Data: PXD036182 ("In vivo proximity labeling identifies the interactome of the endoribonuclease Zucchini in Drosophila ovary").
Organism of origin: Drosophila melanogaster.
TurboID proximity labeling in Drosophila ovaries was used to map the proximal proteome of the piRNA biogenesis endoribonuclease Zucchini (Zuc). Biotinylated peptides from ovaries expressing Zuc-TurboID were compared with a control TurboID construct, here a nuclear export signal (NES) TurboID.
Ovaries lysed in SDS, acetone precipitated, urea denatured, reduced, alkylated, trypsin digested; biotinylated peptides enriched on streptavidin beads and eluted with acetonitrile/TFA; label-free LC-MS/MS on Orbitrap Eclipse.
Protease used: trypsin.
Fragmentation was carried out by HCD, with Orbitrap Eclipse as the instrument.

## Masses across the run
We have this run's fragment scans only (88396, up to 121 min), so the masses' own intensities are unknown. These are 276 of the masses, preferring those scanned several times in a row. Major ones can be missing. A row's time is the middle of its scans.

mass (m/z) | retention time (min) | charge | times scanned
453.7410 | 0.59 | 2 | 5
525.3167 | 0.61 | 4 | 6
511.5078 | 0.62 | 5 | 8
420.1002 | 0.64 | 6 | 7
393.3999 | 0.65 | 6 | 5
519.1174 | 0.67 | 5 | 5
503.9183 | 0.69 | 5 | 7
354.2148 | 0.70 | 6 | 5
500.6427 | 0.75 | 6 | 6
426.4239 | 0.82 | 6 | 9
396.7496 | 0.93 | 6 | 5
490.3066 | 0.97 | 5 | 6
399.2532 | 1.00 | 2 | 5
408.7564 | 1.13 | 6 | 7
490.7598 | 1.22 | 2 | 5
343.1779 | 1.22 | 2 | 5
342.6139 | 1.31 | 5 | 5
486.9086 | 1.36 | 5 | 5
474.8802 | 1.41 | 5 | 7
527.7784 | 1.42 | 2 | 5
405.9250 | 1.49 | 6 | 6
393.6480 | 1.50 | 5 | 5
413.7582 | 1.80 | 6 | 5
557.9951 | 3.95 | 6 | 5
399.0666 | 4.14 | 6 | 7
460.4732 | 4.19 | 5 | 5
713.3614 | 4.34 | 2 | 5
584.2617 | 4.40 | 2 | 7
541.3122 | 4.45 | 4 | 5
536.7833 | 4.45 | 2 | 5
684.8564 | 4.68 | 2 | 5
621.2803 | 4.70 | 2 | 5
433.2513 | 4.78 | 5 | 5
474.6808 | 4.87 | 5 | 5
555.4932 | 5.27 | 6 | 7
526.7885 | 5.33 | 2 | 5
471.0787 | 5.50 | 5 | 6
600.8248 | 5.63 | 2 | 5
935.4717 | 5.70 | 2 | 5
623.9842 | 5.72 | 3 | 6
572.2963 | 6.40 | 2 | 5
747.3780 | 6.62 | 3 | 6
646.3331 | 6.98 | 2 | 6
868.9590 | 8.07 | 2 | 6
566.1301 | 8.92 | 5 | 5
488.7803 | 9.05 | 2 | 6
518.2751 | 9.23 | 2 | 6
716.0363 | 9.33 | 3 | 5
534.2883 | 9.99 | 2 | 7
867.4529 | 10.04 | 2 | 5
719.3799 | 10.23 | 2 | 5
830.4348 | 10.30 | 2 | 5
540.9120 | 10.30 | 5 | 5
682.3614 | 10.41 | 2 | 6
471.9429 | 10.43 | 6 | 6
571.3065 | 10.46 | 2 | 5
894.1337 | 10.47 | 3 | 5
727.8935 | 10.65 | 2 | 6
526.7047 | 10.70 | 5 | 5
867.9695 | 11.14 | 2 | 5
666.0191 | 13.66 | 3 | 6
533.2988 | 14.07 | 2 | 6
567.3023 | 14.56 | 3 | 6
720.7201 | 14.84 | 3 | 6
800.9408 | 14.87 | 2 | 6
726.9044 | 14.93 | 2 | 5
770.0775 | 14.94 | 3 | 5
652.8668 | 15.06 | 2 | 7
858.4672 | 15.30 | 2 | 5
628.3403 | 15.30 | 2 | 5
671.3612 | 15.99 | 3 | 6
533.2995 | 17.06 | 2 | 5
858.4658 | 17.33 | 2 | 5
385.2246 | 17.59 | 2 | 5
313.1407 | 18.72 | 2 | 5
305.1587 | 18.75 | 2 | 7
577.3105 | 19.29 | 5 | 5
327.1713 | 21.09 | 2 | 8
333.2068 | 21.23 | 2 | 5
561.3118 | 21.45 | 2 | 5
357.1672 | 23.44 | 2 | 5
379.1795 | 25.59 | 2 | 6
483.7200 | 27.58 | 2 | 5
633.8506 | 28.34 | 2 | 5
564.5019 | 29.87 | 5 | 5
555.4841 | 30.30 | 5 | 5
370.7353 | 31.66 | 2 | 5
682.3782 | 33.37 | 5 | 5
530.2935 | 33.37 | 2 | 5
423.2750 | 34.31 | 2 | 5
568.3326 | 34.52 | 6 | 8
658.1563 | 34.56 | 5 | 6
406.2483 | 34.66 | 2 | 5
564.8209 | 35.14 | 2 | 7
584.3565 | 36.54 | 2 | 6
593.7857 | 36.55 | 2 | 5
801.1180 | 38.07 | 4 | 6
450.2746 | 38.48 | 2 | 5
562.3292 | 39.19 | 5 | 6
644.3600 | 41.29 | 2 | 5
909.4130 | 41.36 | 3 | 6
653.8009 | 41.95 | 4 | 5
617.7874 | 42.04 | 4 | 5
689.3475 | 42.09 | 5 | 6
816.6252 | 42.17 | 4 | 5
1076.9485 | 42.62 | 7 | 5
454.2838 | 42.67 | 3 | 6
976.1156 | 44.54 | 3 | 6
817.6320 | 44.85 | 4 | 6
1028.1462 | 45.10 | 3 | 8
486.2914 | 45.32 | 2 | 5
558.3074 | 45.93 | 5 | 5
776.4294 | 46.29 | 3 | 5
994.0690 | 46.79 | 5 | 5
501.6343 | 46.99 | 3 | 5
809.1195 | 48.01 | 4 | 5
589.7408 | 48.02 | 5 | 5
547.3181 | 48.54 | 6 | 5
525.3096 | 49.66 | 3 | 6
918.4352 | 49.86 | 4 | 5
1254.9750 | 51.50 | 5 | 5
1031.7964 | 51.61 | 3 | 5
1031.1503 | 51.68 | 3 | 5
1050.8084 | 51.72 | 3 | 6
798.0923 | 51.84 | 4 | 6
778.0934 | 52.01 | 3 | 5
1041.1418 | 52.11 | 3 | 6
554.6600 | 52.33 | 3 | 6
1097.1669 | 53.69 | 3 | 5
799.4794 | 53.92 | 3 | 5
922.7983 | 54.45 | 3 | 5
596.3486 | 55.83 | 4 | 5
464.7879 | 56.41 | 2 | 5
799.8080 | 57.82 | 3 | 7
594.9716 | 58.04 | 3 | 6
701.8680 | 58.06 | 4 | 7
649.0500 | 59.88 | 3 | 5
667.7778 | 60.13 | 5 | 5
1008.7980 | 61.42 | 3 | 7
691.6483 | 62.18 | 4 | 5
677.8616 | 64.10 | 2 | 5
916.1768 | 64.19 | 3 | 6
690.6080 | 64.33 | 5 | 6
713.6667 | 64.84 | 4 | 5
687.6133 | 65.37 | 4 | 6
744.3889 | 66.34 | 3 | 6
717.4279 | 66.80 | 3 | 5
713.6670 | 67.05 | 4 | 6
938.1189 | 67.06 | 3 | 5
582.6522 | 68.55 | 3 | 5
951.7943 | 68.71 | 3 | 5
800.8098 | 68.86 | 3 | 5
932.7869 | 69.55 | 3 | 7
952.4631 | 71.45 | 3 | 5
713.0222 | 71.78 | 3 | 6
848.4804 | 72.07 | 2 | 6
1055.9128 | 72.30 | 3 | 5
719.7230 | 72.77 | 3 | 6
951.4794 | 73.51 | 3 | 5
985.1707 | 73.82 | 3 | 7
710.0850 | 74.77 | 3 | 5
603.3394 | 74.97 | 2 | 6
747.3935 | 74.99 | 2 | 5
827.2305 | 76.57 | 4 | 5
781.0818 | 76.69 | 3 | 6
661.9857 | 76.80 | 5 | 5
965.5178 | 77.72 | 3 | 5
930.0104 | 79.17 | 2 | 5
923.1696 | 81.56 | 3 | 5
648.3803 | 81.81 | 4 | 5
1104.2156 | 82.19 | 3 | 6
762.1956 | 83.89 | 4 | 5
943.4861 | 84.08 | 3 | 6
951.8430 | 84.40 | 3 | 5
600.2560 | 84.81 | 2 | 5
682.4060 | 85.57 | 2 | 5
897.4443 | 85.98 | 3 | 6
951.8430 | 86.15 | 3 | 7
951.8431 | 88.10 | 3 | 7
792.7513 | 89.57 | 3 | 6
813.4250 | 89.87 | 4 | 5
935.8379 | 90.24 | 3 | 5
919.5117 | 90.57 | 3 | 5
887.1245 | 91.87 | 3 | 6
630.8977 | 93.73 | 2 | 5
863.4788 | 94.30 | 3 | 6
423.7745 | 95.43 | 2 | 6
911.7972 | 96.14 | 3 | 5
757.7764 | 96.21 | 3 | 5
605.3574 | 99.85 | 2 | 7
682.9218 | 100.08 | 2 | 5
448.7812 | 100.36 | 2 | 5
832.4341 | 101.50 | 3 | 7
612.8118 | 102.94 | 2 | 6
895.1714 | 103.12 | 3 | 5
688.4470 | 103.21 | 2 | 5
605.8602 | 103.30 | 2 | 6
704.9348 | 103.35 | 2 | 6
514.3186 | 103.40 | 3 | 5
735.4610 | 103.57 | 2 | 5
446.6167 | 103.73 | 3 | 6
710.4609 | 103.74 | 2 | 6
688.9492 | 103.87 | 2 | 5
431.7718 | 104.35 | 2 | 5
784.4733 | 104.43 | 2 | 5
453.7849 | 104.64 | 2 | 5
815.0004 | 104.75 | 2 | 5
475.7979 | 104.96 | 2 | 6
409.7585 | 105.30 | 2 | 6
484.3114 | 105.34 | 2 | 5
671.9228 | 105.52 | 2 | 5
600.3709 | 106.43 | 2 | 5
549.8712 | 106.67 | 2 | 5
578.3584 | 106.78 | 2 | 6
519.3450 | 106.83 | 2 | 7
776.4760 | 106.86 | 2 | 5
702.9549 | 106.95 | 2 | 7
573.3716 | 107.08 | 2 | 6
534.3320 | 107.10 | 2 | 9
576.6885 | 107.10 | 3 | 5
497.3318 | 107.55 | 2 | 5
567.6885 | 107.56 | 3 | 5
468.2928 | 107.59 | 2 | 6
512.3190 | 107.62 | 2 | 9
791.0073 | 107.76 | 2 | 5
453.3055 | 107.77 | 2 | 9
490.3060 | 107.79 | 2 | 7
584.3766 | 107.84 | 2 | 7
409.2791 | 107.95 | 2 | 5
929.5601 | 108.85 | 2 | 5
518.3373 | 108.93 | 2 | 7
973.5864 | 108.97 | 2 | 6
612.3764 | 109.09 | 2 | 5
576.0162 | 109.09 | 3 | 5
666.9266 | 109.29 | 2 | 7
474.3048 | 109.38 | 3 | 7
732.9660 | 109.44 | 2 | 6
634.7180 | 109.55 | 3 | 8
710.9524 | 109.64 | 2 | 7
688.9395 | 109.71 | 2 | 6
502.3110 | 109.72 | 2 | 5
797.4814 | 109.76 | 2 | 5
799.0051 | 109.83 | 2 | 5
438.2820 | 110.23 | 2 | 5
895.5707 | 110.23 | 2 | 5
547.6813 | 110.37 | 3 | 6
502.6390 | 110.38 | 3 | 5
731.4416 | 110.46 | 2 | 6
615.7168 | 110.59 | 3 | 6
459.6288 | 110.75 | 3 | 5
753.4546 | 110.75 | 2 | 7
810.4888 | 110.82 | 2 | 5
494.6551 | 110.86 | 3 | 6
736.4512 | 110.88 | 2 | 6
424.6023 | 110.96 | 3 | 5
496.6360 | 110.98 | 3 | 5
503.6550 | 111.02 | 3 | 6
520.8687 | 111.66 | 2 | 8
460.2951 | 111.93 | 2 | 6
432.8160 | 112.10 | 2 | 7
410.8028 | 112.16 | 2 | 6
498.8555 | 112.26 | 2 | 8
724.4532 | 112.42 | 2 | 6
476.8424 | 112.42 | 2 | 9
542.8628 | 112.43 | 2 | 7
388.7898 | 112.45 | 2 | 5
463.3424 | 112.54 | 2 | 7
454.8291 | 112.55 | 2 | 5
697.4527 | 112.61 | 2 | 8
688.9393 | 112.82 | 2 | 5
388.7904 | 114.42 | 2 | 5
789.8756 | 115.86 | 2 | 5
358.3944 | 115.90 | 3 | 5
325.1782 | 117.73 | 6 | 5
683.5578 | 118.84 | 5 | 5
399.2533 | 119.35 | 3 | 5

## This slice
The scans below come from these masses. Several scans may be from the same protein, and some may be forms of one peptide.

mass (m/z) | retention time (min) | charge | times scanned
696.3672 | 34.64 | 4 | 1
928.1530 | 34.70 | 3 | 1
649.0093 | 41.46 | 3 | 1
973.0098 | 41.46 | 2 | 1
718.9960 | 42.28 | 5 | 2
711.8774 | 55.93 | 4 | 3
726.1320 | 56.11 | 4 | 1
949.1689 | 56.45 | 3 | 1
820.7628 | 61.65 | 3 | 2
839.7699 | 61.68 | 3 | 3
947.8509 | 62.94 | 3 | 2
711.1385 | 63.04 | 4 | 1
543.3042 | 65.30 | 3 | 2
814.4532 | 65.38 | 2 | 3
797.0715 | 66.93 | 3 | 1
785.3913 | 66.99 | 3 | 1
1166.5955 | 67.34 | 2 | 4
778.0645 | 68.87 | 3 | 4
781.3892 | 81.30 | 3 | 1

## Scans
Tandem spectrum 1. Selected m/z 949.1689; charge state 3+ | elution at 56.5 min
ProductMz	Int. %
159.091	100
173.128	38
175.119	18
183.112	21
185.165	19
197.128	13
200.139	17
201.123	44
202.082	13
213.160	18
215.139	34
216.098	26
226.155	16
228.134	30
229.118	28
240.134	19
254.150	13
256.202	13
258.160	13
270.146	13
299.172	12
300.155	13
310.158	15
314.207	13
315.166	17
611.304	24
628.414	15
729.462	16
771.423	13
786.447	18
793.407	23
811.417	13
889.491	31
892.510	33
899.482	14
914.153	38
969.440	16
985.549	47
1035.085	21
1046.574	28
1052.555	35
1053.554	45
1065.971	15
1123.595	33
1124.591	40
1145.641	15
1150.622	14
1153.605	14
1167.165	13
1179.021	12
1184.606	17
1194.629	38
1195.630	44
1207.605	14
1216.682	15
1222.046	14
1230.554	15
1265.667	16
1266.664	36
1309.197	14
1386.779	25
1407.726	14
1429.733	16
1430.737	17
Peak identities: 1046.574 = y11, 1145.641 = y12 +V, 1216.682 = y13 +A, 1386.779 = y15 +GL, 892.510 = y20²⁺, 985.549 = y21²⁺ +W, 1035.085 = y22²⁺ +V, 1150.622 = y24²⁺ +C(+57.02)A, 229.118 = b2 +VE, 300.155 = b3 +A, 315.166 = y4-NH3, 201.123 = a2, 216.098 = AGS internal, 228.134 = GLG internal, 299.172 = GLGA internal, 159.091 = imm. W
Match: VEAGSTC(+57.02)AVWGLGAVGLAVGLGC(+57.02)KKAGAGK picked at isotope +1 - high, 90%

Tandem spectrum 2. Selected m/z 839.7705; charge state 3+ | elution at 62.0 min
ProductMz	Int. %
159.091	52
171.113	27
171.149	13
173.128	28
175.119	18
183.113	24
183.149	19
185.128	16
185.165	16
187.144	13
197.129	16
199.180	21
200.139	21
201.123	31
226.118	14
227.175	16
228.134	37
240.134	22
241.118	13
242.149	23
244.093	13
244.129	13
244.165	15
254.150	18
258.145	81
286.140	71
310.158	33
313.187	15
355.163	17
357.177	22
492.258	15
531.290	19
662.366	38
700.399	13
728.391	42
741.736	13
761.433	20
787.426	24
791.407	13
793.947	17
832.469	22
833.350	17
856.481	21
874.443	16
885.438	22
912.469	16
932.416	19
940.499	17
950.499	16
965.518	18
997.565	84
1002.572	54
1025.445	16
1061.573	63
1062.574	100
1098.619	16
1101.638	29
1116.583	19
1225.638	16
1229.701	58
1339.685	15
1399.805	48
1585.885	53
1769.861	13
Peak identities: 492.258 = y4, 662.366 = y6 +GL, 761.433 = y7 +V, 832.469 = y8 +A, 1002.572 = y10 +GL, 1101.638 = y11 +V, 1229.701 = y13 +GA, 1399.805 = y15 +GL, 700.399 = y15²⁺, 1585.885 = y16 +W, 1116.583 = y23²⁺, 286.140 = b2 +(+57.02)-VE, 357.177 = b3 +A, 833.350 = b8, 932.416 = b9 +V, 258.145 = a2, 228.134 = GLG internal, 242.149 = LGA internal, 159.091 = imm. W
Match: (+57.02)-VEAGSTC(+57.02)AVWGLGAVGLAVGLGC(+57.02)KK - moderate, 70%; alternatively other - very low, 30%

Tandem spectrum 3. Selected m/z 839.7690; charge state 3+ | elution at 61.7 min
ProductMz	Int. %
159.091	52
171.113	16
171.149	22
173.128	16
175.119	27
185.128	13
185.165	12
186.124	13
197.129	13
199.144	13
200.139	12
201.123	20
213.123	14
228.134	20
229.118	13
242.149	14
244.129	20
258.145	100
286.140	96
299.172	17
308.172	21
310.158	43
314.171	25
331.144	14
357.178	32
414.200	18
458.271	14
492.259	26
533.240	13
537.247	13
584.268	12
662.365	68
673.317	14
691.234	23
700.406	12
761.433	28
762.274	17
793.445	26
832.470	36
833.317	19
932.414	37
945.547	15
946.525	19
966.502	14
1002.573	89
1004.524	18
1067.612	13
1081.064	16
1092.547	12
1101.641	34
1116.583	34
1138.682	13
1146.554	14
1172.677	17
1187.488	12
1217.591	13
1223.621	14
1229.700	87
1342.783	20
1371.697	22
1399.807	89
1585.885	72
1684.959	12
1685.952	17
Peak identities: 492.259 = y4, 662.365 = y6 +GL, 761.433 = y7 +V, 832.470 = y8 +A, 945.547 = y9 +L, 1002.573 = y10 +G, 1101.641 = y11 +V, 1172.677 = y12 +A, 1229.700 = y13 +G, 1342.783 = y14 +L, 1399.807 = y15 +G, 700.406 = y15²⁺, 1585.885 = y16 +W, 793.445 = y16²⁺, 1684.959 = y17 +V, 1081.064 = y22²⁺, 1116.583 = y23²⁺ +A, 286.140 = b2 +(+57.02)-VE, 357.178 = b3 +A, 414.200 = b4 +G, 932.414 = b9, 584.268 = b6-H2O, 258.145 = a2, 171.113 = AV internal, 185.128 = LA internal, 228.134 = GLG internal, 242.149 = LGA internal, 299.172 = GLGA internal, 331.144 = C(+57.02)AV internal, 159.091 = imm. W, 1685.952 = y17 M+1
Match: (+57.02)-VEAGSTC(+57.02)AVWGLGAVGLAVGLGC(+57.02)KK - moderate, 70%; alternatively other - very low, 30%

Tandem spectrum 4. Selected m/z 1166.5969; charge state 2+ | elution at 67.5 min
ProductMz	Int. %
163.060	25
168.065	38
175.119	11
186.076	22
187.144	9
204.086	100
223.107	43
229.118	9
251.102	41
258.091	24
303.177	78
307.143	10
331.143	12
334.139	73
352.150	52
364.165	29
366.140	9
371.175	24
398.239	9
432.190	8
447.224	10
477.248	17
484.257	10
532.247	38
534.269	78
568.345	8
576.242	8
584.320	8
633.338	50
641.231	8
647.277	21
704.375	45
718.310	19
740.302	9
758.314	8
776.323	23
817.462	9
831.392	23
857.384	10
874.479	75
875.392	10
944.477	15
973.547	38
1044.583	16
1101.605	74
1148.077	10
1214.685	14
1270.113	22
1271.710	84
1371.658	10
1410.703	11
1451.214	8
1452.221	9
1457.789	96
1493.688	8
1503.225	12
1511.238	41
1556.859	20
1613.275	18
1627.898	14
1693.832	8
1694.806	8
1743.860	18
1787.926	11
Peak identities: 307.143 = y2 +C(+57.02)K, 364.165 = y3 +G, 477.248 = y4 +L, 534.269 = y5 +G, 633.338 = y6 +V, 704.375 = y7 +A, 817.462 = y8 +L, 874.479 = y9 +G, 973.547 = y10 +V, 1044.583 = y11 +A, 1101.605 = y12 +G, 1214.685 = y13 +L, 1271.710 = y14 +G, 1457.789 = y15 +W, 1556.859 = y16 +V, 1627.898 = y17 +A, 1787.926 = y18 +C(+57.02), 229.118 = b2 +VE, 776.323 = b8, 875.392 = b9 +V, 758.314 = b8-H2O, 857.384 = b9-H2O, 331.143 = C(+57.02)AV internal, 432.190 = TC(+57.02)AV internal
Match: VEAGSTC(+57.02)AVWGLGAVGLAVGLGC(+57.02)K - very high, 99%

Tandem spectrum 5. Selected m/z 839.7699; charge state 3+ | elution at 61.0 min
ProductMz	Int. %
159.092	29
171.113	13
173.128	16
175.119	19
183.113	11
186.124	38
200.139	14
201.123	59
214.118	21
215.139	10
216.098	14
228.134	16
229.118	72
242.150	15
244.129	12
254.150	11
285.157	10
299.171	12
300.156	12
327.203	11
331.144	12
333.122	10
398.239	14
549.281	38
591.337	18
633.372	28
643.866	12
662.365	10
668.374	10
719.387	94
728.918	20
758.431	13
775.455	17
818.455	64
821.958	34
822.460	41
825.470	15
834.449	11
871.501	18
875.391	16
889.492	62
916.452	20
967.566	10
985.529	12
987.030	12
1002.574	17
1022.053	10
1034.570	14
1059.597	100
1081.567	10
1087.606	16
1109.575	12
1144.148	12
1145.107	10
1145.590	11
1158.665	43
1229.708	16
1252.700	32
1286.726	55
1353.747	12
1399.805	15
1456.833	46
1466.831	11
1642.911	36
Relative to scan 4, this peptide measures about 185.11 Da heavier. The peaks in common include that scan's b2 and b9. Moved by the same mass: that scan's y3 to 549.281 (y4 here), y4 to 662.365 (y5 here), y5 to 719.387 (y6 here), y6 to 818.455 (y7 here), y7 to 889.492 (y8 here).
Peak identities: 549.281 = y4, 662.365 = y5 +L, 719.387 = y6 +G, 818.455 = y7 +V, 889.492 = y8 +A, 1002.574 = y9 +L, 1059.597 = y10 +G, 1158.665 = y11 +V, 1229.708 = y12 +A, 1286.726 = y13 +G, 643.866 = y13²⁺, 1399.805 = y14 +L, 1456.833 = y15 +G, 728.918 = y15²⁺, 1642.911 = y16 +W, 821.958 = y16²⁺, 987.030 = y19²⁺ +C(+57.02)AV, 1109.575 = y22²⁺ +GST, 229.118 = b2 +VE, 300.156 = b3 +A, 875.391 = b9, 201.123 = a2, 171.113 = AV internal, 216.098 = AGS internal, 228.134 = GLG internal, 242.150 = LGA internal, 285.157 = GAVG internal, 299.171 = GLGA internal, 327.203 = VGLG internal, 331.144 = C(+57.02)AV internal, 333.122 = TC(+57.02)A internal, 159.092 = imm. W, 822.460 = y16²⁺ M+1
Match: VEAGSTC(+57.02)AVWGLGAVGLAVGLGC(+57.02)K(+57.02)K - low, 60%; alternatively VEAGSTC(+57.02)AVWGLGAVGLAVGLGC(+57.02)KK(+57.02) - very low, 15%; alternatively other - very low, 25%
Too few site-determining ions to place the modification firmly.

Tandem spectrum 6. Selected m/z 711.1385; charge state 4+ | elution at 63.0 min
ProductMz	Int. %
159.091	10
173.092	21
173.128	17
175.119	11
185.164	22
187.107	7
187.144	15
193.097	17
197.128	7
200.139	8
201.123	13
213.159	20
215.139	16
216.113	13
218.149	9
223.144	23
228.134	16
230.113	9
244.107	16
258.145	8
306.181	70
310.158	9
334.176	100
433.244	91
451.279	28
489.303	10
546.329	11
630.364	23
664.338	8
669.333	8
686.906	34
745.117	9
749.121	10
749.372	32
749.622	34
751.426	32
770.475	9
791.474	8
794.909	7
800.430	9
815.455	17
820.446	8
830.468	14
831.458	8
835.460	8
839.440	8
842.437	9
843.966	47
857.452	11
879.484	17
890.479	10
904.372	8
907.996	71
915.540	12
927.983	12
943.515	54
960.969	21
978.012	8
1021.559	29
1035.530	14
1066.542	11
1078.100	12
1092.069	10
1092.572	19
Peak identities: 175.119 = y1 +R, 915.540 = y8, 630.364 = y11²⁺ +STR, 686.906 = y12²⁺ +I, 751.426 = y13²⁺ +E, 815.455 = y14²⁺ +Q, 843.966 = y15²⁺ +G, 879.484 = y16²⁺ +A, 907.996 = y17²⁺ +G, 943.515 = y18²⁺ +A, 1021.559 = y20²⁺ +GV, 1078.100 = y21²⁺ +I, 244.107 = b2 +GW, 800.430 = b8, 857.452 = b9 +G, 835.460 = y15-NH3²⁺, 669.333 = b7-H2O, 839.440 = b9-H2O, 216.113 = a2, 228.134 = GVA internal, 159.091 = imm. W
Match: GWGTSVVIGVAGAGQEISTRPFQLVVGR - very high, 99%

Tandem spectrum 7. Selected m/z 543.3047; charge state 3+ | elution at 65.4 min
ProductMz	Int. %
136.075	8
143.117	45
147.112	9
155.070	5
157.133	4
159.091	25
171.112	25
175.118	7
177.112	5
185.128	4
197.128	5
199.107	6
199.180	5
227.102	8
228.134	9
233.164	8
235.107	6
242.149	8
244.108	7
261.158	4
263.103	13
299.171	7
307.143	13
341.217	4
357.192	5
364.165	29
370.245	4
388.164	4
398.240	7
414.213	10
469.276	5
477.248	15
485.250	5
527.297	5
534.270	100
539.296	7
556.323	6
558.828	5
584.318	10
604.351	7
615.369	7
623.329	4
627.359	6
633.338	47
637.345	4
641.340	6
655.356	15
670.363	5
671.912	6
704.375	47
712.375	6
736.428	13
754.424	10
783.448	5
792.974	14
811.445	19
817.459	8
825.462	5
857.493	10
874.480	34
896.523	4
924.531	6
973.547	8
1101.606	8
Compared with scan 4, this peptide measures about 704.29 Da lighter. Shared peaks include that scan's y4, y5, y6, y7, y8, y9, y10 and y12.
Peak identities: 147.112 = y1 +K, 307.143 = y2 +C(+57.02), 364.165 = y3 +G, 477.248 = y4 +L, 534.270 = y5 +G, 633.338 = y6 +V, 704.375 = y7 +A, 817.459 = y8 +L, 874.480 = y9 +G, 973.547 = y10 +V, 1101.606 = y12 +GA, 171.112 = b2 +AV, 357.192 = b3 +W, 414.213 = b4 +G, 527.297 = b5 +L, 584.318 = b6 +G, 655.356 = b7 +A, 754.424 = b8 +V, 811.445 = b9 +G, 924.531 = b10 +L, 637.345 = b7-H2O, 143.117 = a2, 556.323 = a6, 627.359 = a7, 783.448 = a9, 157.133 = LA-CO internal, 185.128 = LA internal, 228.134 = GLG internal, 242.149 = LGA internal, 244.108 = WG internal, 299.171 = GLGA internal, 341.217 = LGAV internal, 388.164 = GLGC(+57.02) internal, 159.091 = imm. W
Match: AVWGLGAVGLAVGLGC(+57.02)K - very high, 99%

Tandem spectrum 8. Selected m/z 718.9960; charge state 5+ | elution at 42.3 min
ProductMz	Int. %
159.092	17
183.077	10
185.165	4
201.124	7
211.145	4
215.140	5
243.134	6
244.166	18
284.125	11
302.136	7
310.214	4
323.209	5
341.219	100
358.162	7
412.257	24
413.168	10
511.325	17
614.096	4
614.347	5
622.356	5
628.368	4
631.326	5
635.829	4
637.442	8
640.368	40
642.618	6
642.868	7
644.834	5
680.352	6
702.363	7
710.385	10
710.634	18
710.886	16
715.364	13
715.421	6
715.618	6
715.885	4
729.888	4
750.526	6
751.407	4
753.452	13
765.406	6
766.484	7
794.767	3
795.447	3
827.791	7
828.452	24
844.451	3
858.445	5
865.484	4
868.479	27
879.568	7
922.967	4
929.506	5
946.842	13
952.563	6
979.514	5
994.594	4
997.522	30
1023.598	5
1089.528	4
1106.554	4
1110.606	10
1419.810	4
Peak identities: 244.166 = y2 +PK, 341.219 = y3 +P, 412.257 = y4 +A, 511.325 = y5 +V, 640.368 = y6 +E, 753.452 = y7 +I, 868.479 = y8 +D, 997.522 = y9 +E, 1110.606 = y10 +I, 1419.810 = y13 +PLV, 302.136 = b3 +(+42.01)-SAT, 715.364 = b7, 828.452 = b8 +I, 1089.528 = b10 +TC(+57.02), 644.834 = b12²⁺ +KA, 680.352 = b13²⁺ +A, 729.888 = b14²⁺ +V, 765.406 = b15²⁺ +A, 858.445 = b16²⁺ +W, 922.967 = b17²⁺ +E, 794.767 = b22³⁺, 827.791 = b23³⁺ +V, 865.484 = b24³⁺ +I, 946.842 = b26³⁺ +ED, 323.209 = y3-H2O, 622.356 = y6-H2O, 979.514 = y9-H2O, 183.077 = b2-H2O, 284.125 = b3-H2O, 413.168 = b4-H2O, 635.829 = b12-H2O²⁺, 211.145 = PL internal, 215.140 = IT internal, 243.134 = IE internal, 310.214 = PLV internal, 358.162 = IED internal, 159.092 = imm. W
Match: (+42.01)-SATEGKVITC(+57.02)KAAVAWEAKKPLVIEDIEVAPPK - very high, 99%

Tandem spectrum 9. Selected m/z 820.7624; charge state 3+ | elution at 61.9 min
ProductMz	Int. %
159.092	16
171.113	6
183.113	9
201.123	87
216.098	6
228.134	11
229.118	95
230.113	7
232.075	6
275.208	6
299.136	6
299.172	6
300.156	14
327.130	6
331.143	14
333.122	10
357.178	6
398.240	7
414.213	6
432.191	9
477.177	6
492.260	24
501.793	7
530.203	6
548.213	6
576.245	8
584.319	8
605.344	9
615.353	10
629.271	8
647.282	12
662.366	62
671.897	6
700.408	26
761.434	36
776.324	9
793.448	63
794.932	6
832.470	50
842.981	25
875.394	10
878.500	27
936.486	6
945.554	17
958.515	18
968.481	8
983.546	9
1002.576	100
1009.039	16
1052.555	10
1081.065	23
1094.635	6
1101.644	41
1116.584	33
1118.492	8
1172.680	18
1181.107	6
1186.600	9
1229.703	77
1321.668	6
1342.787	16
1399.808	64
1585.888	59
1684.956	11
Compared with scan 4, the neutral mass is about 128.09 Da heavier. Shared peaks include scan 4's b2, b8 and b9. Shifted by that mass: scan 4's y3 to 492.260 (y4 here), y4 to 605.344 (y5 here), y5 to 662.366 (y6 here), y6 to 761.434 (y7 here), y7 to 832.470 (y8 here).
Peak identities: 275.208 = y2 +KK, 492.260 = y4 +GC(+57.02), 605.344 = y5 +L, 662.366 = y6 +G, 761.434 = y7 +V, 832.470 = y8 +A, 945.554 = y9 +L, 1002.576 = y10 +G, 501.793 = y10²⁺, 1101.644 = y11 +V, 1172.680 = y12 +A, 1229.703 = y13 +G, 615.353 = y13²⁺, 1342.787 = y14 +L, 671.897 = y14²⁺, 1399.808 = y15 +G, 700.408 = y15²⁺, 1585.888 = y16 +W, 793.448 = y16²⁺, 1684.956 = y17 +V, 842.981 = y17²⁺, 878.500 = y18²⁺ +A, 958.515 = y19²⁺ +C(+57.02), 1009.039 = y20²⁺ +T, 1052.555 = y21²⁺ +S, 1081.065 = y22²⁺ +G, 1116.584 = y23²⁺ +A, 1181.107 = y24²⁺ +E, 229.118 = b2 +VE, 300.156 = b3 +A, 357.178 = b4 +G, 776.324 = b8, 875.394 = b9 +V, 1118.492 = b11 +WG, 201.123 = a2, 171.113 = AV internal, 216.098 = AGS internal, 228.134 = GLG internal, 232.075 = C(+57.02)A internal, 299.172 = GLGA internal, 331.143 = C(+57.02)AV internal, 333.122 = TC(+57.02)A internal, 414.213 = AVWG internal, 432.191 = TC(+57.02)AV internal, 159.092 = imm. W
Match: VEAGSTC(+57.02)AVWGLGAVGLAVGLGC(+57.02)KK - very high, 99%

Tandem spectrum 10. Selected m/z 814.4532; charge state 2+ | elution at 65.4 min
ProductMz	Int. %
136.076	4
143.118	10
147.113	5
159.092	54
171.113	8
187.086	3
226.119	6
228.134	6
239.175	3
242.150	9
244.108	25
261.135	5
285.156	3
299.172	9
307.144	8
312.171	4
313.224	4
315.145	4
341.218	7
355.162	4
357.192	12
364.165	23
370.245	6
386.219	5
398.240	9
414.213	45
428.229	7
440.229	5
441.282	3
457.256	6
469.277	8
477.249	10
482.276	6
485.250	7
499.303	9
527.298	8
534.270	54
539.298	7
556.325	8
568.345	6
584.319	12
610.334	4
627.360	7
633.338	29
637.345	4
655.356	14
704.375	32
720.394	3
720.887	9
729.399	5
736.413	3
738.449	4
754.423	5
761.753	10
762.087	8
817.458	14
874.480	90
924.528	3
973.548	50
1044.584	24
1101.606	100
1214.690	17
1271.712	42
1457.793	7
Same neutral mass as scan 7, in a different charge state and at about the same time. The peaks in common include scan 7's y4, y5, y6, y7, y8, y9, y10 and y12.
Peak identities: 147.113 = y1 +K, 307.144 = y2 +C(+57.02), 364.165 = y3 +G, 477.249 = y4 +L, 534.270 = y5 +G, 633.338 = y6 +V, 704.375 = y7 +A, 817.458 = y8 +L, 874.480 = y9 +G, 973.548 = y10 +V, 1044.584 = y11 +A, 1101.606 = y12 +G, 1214.690 = y13 +L, 1271.712 = y14 +G, 1457.793 = y15 +W, 729.399 = y15²⁺, 171.113 = b2 +AV, 357.192 = b3 +W, 414.213 = b4 +G, 527.298 = b5 +L, 584.319 = b6 +G, 655.356 = b7 +A, 754.423 = b8 +V, 924.528 = b10 +GL, 720.887 = y15-NH3²⁺, 637.345 = b7-H2O, 736.413 = b8-H2O, 143.118 = a2, 386.219 = a4, 499.303 = a5, 556.325 = a6, 627.360 = a7, 228.134 = GLG internal, 242.150 = LGA internal, 244.108 = WG internal, 285.156 = GAVG internal, 299.172 = GLGA internal, 341.218 = LGAV internal, 159.092 = imm. W
Match: AVWGLGAVGLAVGLGC(+57.02)K - very high, 99%

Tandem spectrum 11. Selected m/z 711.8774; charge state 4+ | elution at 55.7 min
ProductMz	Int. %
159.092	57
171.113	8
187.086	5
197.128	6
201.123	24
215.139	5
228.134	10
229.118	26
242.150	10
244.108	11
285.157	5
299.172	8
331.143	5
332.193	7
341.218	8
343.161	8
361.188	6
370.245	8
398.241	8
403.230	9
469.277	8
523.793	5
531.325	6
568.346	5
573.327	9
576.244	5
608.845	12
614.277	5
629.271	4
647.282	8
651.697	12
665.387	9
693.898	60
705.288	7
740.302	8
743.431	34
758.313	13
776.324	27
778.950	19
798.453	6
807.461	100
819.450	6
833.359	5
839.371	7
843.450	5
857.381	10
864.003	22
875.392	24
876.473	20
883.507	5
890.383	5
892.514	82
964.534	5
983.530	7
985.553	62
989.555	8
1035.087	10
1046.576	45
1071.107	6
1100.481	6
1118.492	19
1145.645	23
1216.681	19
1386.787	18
Against scan 9, the neutral mass is about 384.22 Da heavier. Recurring here: scan 9's b2, b8, b9 and b11. Shifted by that mass: that scan's y4 to 876.473 (y9 here), y5 to 989.555 (y10 here), y6 to 1046.576 (y11 here), y7 to 1145.645 (y12 here), y8 to 1216.681 (y13 here).
Peak identities: 332.193 = y4, 403.230 = y5 +A, 531.325 = y6 +K, 819.450 = y8 +C(+57.02)K, 876.473 = y9 +G, 989.555 = y10 +L, 1046.576 = y11 +G, 523.793 = y11²⁺, 1145.645 = y12 +V, 573.327 = y12²⁺, 1216.681 = y13 +A, 608.845 = y13²⁺, 665.387 = y14²⁺ +L, 1386.787 = y15 +G, 693.898 = y15²⁺, 743.431 = y16²⁺ +V, 778.950 = y17²⁺ +A, 807.461 = y18²⁺ +G, 864.003 = y19²⁺ +L, 892.514 = y20²⁺ +G, 985.553 = y21²⁺ +W, 1035.087 = y22²⁺ +V, 229.118 = b2 +VE, 705.288 = b7, 776.324 = b8 +A, 875.392 = b9 +V, 1118.492 = b11 +WG, 758.313 = b8-H2O, 857.381 = b9-H2O, 1100.481 = b11-H2O, 201.123 = a2, 171.113 = AV internal, 228.134 = GLG internal, 242.150 = LGA internal, 244.108 = WG internal, 285.157 = GAVG internal, 299.172 = GLGA internal, 331.143 = C(+57.02)AV internal, 341.218 = LGAV internal, 159.092 = imm. W
Match: VEAGSTC(+57.02)AVWGLGAVGLAVGLGC(+57.02)KKAGAGK - very high, 99%

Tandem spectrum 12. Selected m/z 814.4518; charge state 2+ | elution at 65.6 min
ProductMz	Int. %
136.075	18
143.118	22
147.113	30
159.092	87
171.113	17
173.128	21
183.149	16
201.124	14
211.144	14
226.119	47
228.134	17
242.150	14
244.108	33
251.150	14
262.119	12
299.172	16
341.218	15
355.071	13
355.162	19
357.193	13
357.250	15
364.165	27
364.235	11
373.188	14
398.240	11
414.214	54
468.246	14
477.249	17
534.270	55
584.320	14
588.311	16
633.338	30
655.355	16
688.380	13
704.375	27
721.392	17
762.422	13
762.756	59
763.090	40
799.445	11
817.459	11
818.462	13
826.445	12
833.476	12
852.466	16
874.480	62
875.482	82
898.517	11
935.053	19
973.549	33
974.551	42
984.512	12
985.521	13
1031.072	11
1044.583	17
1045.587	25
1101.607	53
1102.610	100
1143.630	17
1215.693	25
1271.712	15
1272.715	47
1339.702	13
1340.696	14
The same precursor as scan 10 and at about the same time. Shared peaks include that scan's y6, y7, y8, y9, y10, y11, y12 and y14.
Peak identities: 147.113 = y1 +K, 364.165 = y3 +GC(+57.02), 477.249 = y4 +L, 534.270 = y5 +G, 633.338 = y6 +V, 704.375 = y7 +A, 817.459 = y8 +L, 874.480 = y9 +G, 973.549 = y10 +V, 1044.583 = y11 +A, 1101.607 = y12 +G, 1271.712 = y14 +GL, 171.113 = b2 +AV, 357.193 = b3 +W, 414.214 = b4 +G, 584.320 = b6 +LG, 655.355 = b7 +A, 143.118 = a2, 228.134 = GLG internal, 242.150 = LGA internal, 299.172 = GLGA internal, 341.218 = LGAV internal, 159.092 = imm. W
Match: AVWGLGAVGLAVGLGC(+57.02)K - very high, 99%

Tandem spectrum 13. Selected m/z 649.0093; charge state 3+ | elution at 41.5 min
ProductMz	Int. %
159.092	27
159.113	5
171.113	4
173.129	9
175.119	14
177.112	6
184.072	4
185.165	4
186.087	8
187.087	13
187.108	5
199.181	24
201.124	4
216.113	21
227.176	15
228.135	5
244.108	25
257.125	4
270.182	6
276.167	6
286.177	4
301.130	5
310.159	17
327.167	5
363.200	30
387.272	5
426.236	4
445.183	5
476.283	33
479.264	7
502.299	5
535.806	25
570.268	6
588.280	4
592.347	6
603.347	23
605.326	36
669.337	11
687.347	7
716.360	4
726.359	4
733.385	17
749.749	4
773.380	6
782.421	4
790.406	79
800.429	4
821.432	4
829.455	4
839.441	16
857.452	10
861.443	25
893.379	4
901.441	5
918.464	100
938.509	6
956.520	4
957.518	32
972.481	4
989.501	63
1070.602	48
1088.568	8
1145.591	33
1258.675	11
Against scan 6, the neutral mass is about 896.52 Da lighter. Recurring here: scan 6's b2, b8, b9 and y1.
Peak identities: 175.119 = y1 +R, 276.167 = y2 +T, 363.200 = y3 +S, 476.283 = y4 +I, 605.326 = y5 +E, 733.385 = y6 +Q, 790.406 = y7 +G, 861.443 = y8 +A, 918.464 = y9 +G, 989.501 = y10 +A, 1088.568 = y11 +V, 1145.591 = y12 +G, 1258.675 = y13 +I, 244.108 = b2 +GW, 301.130 = b3 +G, 588.280 = b6 +TSV, 687.347 = b7 +V, 800.429 = b8 +I, 857.452 = b9 +G, 956.520 = b10 +V, 716.360 = y6-NH3, 773.380 = y7-NH3, 901.441 = y9-NH3, 972.481 = y10-NH3, 570.268 = b6-H2O, 669.337 = b7-H2O, 782.421 = b8-H2O, 839.441 = b9-H2O, 938.509 = b10-H2O, 216.113 = a2, 829.455 = a9, 159.113 = SV-CO internal, 171.113 = IG internal, 173.129 = IS-CO internal, 186.087 = GQ internal, 187.108 = SV internal, 201.124 = IS internal, 228.135 = GVA internal, 257.125 = AGQ internal, 270.182 = VIG internal, 286.177 = SVV internal, 159.092 = imm. W
Match: GWGTSVVIGVAGAGQEISTR - very high, 99%

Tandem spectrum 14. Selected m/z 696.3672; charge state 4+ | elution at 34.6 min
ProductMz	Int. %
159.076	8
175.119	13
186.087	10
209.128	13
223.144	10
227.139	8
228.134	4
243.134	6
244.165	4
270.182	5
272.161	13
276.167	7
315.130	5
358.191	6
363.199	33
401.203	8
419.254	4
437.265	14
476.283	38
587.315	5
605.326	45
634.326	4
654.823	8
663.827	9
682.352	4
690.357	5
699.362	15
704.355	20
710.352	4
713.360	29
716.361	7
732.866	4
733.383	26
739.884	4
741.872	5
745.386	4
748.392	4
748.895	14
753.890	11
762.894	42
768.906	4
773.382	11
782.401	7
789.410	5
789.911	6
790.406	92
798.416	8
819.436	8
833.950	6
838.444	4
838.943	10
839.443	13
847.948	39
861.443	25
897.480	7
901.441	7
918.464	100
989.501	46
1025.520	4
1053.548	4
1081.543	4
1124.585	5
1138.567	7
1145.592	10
Relative to scan 13, this peptide measures about 837.43 Da heavier. Recurring here: scan 13's y4, y5, y6, y7, y8, y9, y10 and y12. Shifted by that mass: scan 13's b2 to 1081.543 (b10 here), b3 to 1138.567 (b11 here).
Peak identities: 175.119 = y1 +R, 276.167 = y2 +T, 363.199 = y3 +S, 476.283 = y4 +I, 605.326 = y5 +E, 733.383 = y6 +Q, 790.406 = y7 +G, 861.443 = y8 +A, 918.464 = y9 +G, 989.501 = y10 +A, 1145.592 = y12 +GV, 159.076 = b2 +SA, 272.161 = b3 +L, 401.203 = b4 +E, 710.352 = b7 +ATH, 838.444 = b8 +K, 1081.543 = b10 +GW, 1138.567 = b11 +G, 663.827 = b13²⁺ +TS, 713.360 = b14²⁺ +V, 762.894 = b15²⁺ +V, 819.436 = b16²⁺ +I, 847.948 = b17²⁺ +G, 897.480 = b18²⁺ +V, 587.315 = y5-H2O, 716.361 = y6-NH3, 358.191 = y6-H2O²⁺, 773.382 = y7-NH3, 901.441 = y9-NH3, 654.823 = b13-H2O²⁺, 704.355 = b14-H2O²⁺, 753.890 = b15-H2O²⁺, 838.943 = b17-H2O²⁺, 244.165 = a3, 682.352 = a7, 1053.548 = a10, 186.087 = GQ internal, 228.134 = GVA internal, 243.134 = LE internal, 270.182 = VIG internal, 315.130 = GQE internal, 839.443 = b17-H2O²⁺ M+1
Match: SALEATHKGWGTSVVIGVAGAGQEISTR - very high, 99%

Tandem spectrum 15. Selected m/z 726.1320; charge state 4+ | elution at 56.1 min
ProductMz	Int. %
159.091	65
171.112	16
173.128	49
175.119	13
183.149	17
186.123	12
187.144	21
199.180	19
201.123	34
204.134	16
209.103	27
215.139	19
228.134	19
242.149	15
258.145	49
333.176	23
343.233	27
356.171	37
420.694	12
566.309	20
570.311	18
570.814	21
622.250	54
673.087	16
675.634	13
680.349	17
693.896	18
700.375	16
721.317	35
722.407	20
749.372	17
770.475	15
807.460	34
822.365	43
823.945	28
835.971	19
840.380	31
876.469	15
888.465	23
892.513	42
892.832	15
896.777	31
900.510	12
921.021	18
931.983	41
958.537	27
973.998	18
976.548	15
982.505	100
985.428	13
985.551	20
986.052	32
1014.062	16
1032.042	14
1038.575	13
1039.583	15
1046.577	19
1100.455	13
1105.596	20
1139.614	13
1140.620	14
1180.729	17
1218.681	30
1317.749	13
Peak identities: no ion series assigned
Match: no confident match

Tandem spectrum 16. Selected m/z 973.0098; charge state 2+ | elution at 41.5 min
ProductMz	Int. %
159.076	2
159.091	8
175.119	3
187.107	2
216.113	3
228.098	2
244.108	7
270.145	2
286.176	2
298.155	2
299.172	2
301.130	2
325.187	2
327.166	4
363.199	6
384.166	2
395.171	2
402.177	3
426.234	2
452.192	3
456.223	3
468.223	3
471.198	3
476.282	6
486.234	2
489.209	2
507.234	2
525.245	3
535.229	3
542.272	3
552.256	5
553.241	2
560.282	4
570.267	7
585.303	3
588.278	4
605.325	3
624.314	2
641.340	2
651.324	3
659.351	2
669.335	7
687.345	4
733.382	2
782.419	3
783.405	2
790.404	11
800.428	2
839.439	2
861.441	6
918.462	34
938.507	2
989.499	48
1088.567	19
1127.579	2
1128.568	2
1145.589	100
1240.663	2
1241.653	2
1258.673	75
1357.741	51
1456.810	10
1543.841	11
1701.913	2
The same neutral mass as scan 13, in a different charge state and at about the same time. The peaks in common include scan 13's y6, y7, y8, y9, y10, y11, y12 and y13.
Peak identities: 175.119 = y1 +R, 363.199 = y3 +ST, 476.282 = y4 +I, 605.325 = y5 +E, 733.382 = y6 +Q, 790.404 = y7 +G, 861.441 = y8 +A, 918.462 = y9 +G, 989.499 = y10 +A, 1088.567 = y11 +V, 1145.589 = y12 +G, 1258.673 = y13 +I, 1357.741 = y14 +V, 1456.810 = y15 +V, 1543.841 = y16 +S, 1701.913 = y18 +GT, 244.108 = b2 +GW, 301.130 = b3 +G, 402.177 = b4 +T, 489.209 = b5 +S, 588.278 = b6 +V, 687.345 = b7 +V, 800.428 = b8 +I, 1127.579 = y12-H2O, 1128.568 = y12-NH3, 1240.663 = y13-H2O, 1241.653 = y13-NH3, 384.166 = b4-H2O, 471.198 = b5-H2O, 570.267 = b6-H2O, 669.335 = b7-H2O, 782.419 = b8-H2O, 839.439 = b9-H2O, 938.507 = b10-H2O, 216.113 = a2, 560.282 = a6, 659.351 = a7, 159.076 = GT internal, 187.107 = SV internal, 286.176 = SVV internal, 299.172 = VAGA internal, 159.091 = imm. W
Match: GWGTSVVIGVAGAGQEISTR - very high, 99%

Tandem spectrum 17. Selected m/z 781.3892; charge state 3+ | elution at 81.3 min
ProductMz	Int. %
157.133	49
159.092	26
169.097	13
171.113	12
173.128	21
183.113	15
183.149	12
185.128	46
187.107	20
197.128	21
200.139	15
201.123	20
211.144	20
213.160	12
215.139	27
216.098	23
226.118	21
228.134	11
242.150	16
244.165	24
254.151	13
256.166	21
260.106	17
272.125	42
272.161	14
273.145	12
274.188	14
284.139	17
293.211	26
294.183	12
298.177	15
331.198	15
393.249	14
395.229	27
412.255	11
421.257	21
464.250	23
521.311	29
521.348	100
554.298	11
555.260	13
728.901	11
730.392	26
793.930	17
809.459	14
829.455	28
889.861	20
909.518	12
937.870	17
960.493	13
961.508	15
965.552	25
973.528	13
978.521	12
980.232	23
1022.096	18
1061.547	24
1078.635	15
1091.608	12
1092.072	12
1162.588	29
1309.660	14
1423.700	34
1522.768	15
Peak identities: 730.392 = y6, 829.455 = y7 +V, 960.493 = y8 +M, 1061.547 = y9 +T, 1162.588 = y10 +T, 1309.660 = y11 +F, 1423.700 = y12 +N, 1522.768 = y13 +V, 272.125 = b3 +AAE
Match: AAELGNYTVNFTTMVLDAFHK - high, 90%

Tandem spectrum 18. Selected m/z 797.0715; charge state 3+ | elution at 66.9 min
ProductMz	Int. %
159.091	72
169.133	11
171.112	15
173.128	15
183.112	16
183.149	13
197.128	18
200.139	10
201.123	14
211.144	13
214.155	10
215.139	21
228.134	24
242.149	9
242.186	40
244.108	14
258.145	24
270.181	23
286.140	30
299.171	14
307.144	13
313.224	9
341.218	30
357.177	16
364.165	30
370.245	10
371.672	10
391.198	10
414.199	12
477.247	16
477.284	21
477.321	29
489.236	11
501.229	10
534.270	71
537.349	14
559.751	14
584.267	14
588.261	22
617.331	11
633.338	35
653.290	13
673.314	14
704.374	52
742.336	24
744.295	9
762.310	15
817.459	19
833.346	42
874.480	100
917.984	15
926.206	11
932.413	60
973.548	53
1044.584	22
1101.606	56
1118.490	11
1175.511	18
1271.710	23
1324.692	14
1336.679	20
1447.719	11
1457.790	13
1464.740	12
Relative to scan 4, the neutral mass is about 57.01 Da heavier. Recurring here: that scan's y7, y8, y9, y10, y11, y12, y14 and y15. Moved by the same mass: that scan's b8 to 833.346, b9 to 932.413.
Peak identities: 307.144 = y2 +C(+57.02)K, 364.165 = y3 +G, 477.247 = y4 +L, 534.270 = y5 +G, 633.338 = y6 +V, 704.374 = y7 +A, 817.459 = y8 +L, 874.480 = y9 +G, 973.548 = y10 +V, 1044.584 = y11 +A, 1101.606 = y12 +G, 1271.710 = y14 +GL, 1457.790 = y15 +W, 286.140 = b2 +(+57.02)-VE, 357.177 = b3 +A, 414.199 = b4 +G, 501.229 = b5 +S, 762.310 = b7 +TC(+57.02), 833.346 = b8 +A, 932.413 = b9 +V, 1118.490 = b10 +W, 1175.511 = b11 +G, 584.267 = b6-H2O, 744.295 = b7-H2O, 258.145 = a2, 171.112 = AV internal, 228.134 = GLG internal, 242.149 = LGA internal, 244.108 = WG internal, 270.181 = VGL internal, 299.171 = GLGA internal, 341.218 = LGAV internal, 159.091 = imm. W
Match: (+57.02)-VEAGSTC(+57.02)AVWGLGAVGLAVGLGC(+57.02)K - moderate, 65%; alternatively other - very low, 35%

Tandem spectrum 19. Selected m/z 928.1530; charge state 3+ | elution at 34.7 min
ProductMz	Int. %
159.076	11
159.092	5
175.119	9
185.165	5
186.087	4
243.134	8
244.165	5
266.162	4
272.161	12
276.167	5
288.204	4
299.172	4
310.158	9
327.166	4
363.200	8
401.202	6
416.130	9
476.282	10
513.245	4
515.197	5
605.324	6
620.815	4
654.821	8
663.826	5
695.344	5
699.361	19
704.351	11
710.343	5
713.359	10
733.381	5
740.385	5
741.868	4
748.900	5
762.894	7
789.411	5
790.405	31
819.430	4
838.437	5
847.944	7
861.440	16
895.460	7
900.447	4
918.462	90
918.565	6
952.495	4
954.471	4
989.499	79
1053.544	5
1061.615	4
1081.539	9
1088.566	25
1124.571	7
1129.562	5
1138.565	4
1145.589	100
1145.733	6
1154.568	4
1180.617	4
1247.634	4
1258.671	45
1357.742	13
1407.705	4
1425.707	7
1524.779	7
The same neutral mass as scan 14, at another charge and at about the same time. The peaks in common include scan 14's y4, y5, y6, y7, y8, y9, y10 and y12.
Peak identities: 175.119 = y1 +R, 276.167 = y2 +T, 363.200 = y3 +S, 476.282 = y4 +I, 605.324 = y5 +E, 733.381 = y6 +Q, 790.405 = y7 +G, 861.440 = y8 +A, 918.462 = y9 +G, 989.499 = y10 +A, 1088.566 = y11 +V, 1145.589 = y12 +G, 1258.671 = y13 +I, 1357.742 = y14 +V, 159.076 = b2 +SA, 272.161 = b3 +L, 401.202 = b4 +E, 710.343 = b7 +ATH, 838.437 = b8 +K, 895.460 = b9 +G, 1081.539 = b10 +W, 1138.565 = b11 +G, 663.826 = b13²⁺ +TS, 1425.707 = b14 +V, 713.359 = b14²⁺, 1524.779 = b15 +V, 762.894 = b15²⁺, 819.430 = b16²⁺ +I, 847.944 = b17²⁺ +G, 900.447 = y9-H2O, 1247.634 = y25-NH3²⁺, 654.821 = b13-H2O²⁺, 1407.705 = b14-H2O, 704.351 = b14-H2O²⁺, 952.495 = b20-H2O²⁺, 244.165 = a3, 1053.544 = a10, 186.087 = GQ internal, 243.134 = LE internal, 266.162 = HK internal, 299.172 = VAGA internal, 159.092 = imm. W
Match: SALEATHKGWGTSVVIGVAGAGQEISTR - very high, 99%

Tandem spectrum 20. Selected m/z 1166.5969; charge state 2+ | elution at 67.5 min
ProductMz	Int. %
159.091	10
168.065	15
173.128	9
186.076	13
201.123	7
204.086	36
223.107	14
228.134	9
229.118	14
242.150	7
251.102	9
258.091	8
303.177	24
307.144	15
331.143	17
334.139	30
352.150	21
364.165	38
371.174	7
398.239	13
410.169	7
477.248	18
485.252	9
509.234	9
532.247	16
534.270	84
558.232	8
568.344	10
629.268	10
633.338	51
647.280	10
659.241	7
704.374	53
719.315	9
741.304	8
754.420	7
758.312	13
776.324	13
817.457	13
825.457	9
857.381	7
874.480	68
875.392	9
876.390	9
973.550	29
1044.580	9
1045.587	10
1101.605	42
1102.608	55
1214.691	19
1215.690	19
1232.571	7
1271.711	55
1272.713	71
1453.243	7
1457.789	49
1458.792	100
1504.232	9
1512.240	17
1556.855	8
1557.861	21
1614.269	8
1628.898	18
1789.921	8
The same precursor as scan 4 and at about the same time. Recurring here: scan 4's y9, y10, y11, y12, y13, y14, y15 and y16.
Peak identities: 307.144 = y2 +C(+57.02)K, 364.165 = y3 +G, 477.248 = y4 +L, 534.270 = y5 +G, 633.338 = y6 +V, 704.374 = y7 +A, 817.457 = y8 +L, 874.480 = y9 +G, 973.550 = y10 +V, 1044.580 = y11 +A, 1101.605 = y12 +G, 1214.691 = y13 +L, 1271.711 = y14 +G, 1457.789 = y15 +W, 1556.855 = y16 +V, 229.118 = b2 +VE, 776.324 = b8, 875.392 = b9 +V, 758.312 = b8-H2O, 857.381 = b9-H2O, 201.123 = a2, 228.134 = GLG internal, 242.150 = LGA internal, 331.143 = C(+57.02)AV internal, 159.091 = imm. W, 876.390 = b9 M+1, 1045.587 = y11 M+1, 1102.608 = y12 M+1, 1215.690 = y13 M+1, 1272.713 = y14 M+1
Match: VEAGSTC(+57.02)AVWGLGAVGLAVGLGC(+57.02)K - very high, 99%

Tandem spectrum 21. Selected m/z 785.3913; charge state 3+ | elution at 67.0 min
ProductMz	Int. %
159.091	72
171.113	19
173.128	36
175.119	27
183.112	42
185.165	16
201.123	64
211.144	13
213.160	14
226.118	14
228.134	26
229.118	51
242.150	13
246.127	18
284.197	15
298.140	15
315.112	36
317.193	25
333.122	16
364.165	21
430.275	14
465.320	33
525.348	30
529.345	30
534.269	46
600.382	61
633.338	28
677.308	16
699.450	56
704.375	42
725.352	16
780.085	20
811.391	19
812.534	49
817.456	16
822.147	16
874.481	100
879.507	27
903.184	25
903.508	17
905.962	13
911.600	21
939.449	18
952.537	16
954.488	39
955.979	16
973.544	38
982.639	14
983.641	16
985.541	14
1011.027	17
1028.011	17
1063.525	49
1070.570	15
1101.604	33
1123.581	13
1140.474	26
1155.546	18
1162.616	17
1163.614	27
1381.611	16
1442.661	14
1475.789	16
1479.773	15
Peak identities: no ion series assigned
Match: none found

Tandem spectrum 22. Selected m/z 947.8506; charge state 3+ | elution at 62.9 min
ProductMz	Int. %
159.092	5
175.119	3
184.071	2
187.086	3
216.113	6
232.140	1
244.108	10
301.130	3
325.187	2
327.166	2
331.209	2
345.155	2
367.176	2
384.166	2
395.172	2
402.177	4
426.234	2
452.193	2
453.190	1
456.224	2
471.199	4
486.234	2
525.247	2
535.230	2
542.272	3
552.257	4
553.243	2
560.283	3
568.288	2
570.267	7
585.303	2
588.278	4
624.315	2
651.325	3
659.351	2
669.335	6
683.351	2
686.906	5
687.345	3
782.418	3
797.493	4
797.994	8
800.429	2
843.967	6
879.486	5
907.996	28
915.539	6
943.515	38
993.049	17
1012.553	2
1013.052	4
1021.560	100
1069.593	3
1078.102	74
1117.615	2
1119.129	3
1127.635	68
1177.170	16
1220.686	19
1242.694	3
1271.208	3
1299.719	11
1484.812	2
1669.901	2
Same neutral mass as scan 6, at another charge and at about the same time. Recurring here: scan 6's y8, y12²⁺, y15²⁺, y16²⁺, y17²⁺, y18²⁺, y20²⁺ and y21²⁺.
Peak identities: 175.119 = y1 +R, 232.140 = y2 +G, 331.209 = y3 +V, 915.539 = y8, 686.906 = y12²⁺, 843.967 = y15²⁺ +GQE, 879.486 = y16²⁺ +A, 907.996 = y17²⁺ +G, 943.515 = y18²⁺ +A, 993.049 = y19²⁺ +V, 1021.560 = y20²⁺ +G, 1078.102 = y21²⁺ +I, 1127.635 = y22²⁺ +V, 1177.170 = y23²⁺ +V, 1220.686 = y24²⁺ +S, 1271.208 = y25²⁺ +T, 1299.719 = y26²⁺ +G, 244.108 = b2 +GW, 301.130 = b3 +G, 402.177 = b4 +T, 588.278 = b6 +SV, 687.345 = b7 +V, 800.429 = b8 +I, 1242.694 = y11-NH3, 1484.812 = y13-NH3, 1669.901 = y15-NH3, 1012.553 = y20-H2O²⁺, 1013.052 = y20-NH3²⁺, 1069.593 = y21-NH3²⁺, 1119.129 = y22-NH3²⁺, 384.166 = b4-H2O, 471.199 = b5-H2O, 570.267 = b6-H2O, 669.335 = b7-H2O, 782.418 = b8-H2O, 216.113 = a2, 560.283 = a6, 659.351 = a7, 345.155 = WGT internal, 159.092 = imm. W
Match: GWGTSVVIGVAGAGQEISTRPFQLVVGR - very high, 99%

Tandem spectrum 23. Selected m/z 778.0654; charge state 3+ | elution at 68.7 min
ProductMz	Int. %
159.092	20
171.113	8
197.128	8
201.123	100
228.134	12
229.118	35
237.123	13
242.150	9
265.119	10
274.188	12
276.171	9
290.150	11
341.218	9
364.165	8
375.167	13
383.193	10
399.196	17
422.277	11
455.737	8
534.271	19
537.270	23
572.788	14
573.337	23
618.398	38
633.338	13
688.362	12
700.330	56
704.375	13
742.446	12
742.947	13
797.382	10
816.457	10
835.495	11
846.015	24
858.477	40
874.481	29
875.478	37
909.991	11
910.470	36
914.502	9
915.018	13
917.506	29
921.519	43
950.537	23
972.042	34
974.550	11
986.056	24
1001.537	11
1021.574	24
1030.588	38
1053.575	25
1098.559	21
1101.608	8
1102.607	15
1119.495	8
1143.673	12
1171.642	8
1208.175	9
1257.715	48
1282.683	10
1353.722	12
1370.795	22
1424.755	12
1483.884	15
The same neutral mass as scan 4, at another charge. Recurring here: scan 4's b2, y3, y5, y6, y7, y9 and y12.
Peak identities: 364.165 = y3 +GC(+57.02)K, 534.271 = y5 +GL, 633.338 = y6 +V, 704.375 = y7 +A, 874.481 = y9 +GL, 1101.608 = y12 +GAV, 229.118 = b2 +VE, 201.123 = a2, 159.092 = imm. W
Match: VEAGSTC(+57.02)AVWGLGAVGLAVGLGC(+57.02)K - high, 90%

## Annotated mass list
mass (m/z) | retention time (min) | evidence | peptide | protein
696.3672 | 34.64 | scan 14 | SALEATHKGWGTSVVIGVAGAGQEISTR | Fdh
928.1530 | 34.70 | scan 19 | SALEATHKGWGTSVVIGVAGAGQEISTR | Fdh
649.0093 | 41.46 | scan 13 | GWGTSVVIGVAGAGQEISTR | Fdh
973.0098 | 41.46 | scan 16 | GWGTSVVIGVAGAGQEISTR | Fdh
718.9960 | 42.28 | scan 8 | (+42.01)-SATEGKVITC(+57.02)KAAVAWEAKKPLVIEDIEVAPPK | Fdh
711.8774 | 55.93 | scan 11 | VEAGSTC(+57.02)AVWGLGAVGLAVGLGC(+57.02)KKAGAGK | Fdh
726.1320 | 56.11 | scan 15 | unassigned | -
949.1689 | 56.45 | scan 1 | VEAGSTC(+57.02)AVWGLGAVGLAVGLGC(+57.02)KKAGAGK picked at isotope +1 | Fdh
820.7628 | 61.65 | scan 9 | VEAGSTC(+57.02)AVWGLGAVGLAVGLGC(+57.02)KK | Fdh
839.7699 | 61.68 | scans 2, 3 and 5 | (+57.02)-VEAGSTC(+57.02)AVWGLGAVGLAVGLGC(+57.02)KK (uncertain) | Fdh, if the peptide is right
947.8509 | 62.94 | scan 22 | GWGTSVVIGVAGAGQEISTRPFQLVVGR | Fdh
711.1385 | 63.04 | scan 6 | GWGTSVVIGVAGAGQEISTRPFQLVVGR | Fdh
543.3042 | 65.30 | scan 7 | AVWGLGAVGLAVGLGC(+57.02)K | Fdh
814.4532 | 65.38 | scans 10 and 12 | AVWGLGAVGLAVGLGC(+57.02)K | Fdh
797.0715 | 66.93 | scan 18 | (+57.02)-VEAGSTC(+57.02)AVWGLGAVGLAVGLGC(+57.02)K (uncertain) | Fdh, if the peptide is right
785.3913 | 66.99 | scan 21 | unassigned | -
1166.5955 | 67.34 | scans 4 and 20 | VEAGSTC(+57.02)AVWGLGAVGLAVGLGC(+57.02)K | Fdh
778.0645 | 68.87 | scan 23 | VEAGSTC(+57.02)AVWGLGAVGLAVGLGC(+57.02)K | Fdh
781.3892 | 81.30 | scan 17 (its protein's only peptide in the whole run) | AAELGNYTVNFTTMVLDAFHK | GH07782p (Q9VA94) (rests on one peptide)

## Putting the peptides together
- Scans 1, 4, 6, 7, 8, 9, 10, 11, 12, 13, 14, 16, 19, 20, 22 and 23: 8 peptides of Alcohol dehydrogenase class-3 (Fdh, P46415). These scans cover residues 2-34, 192-221 and 282-317 of its 379 residues. Scans 2, 3, 5 and 18 may belong here too.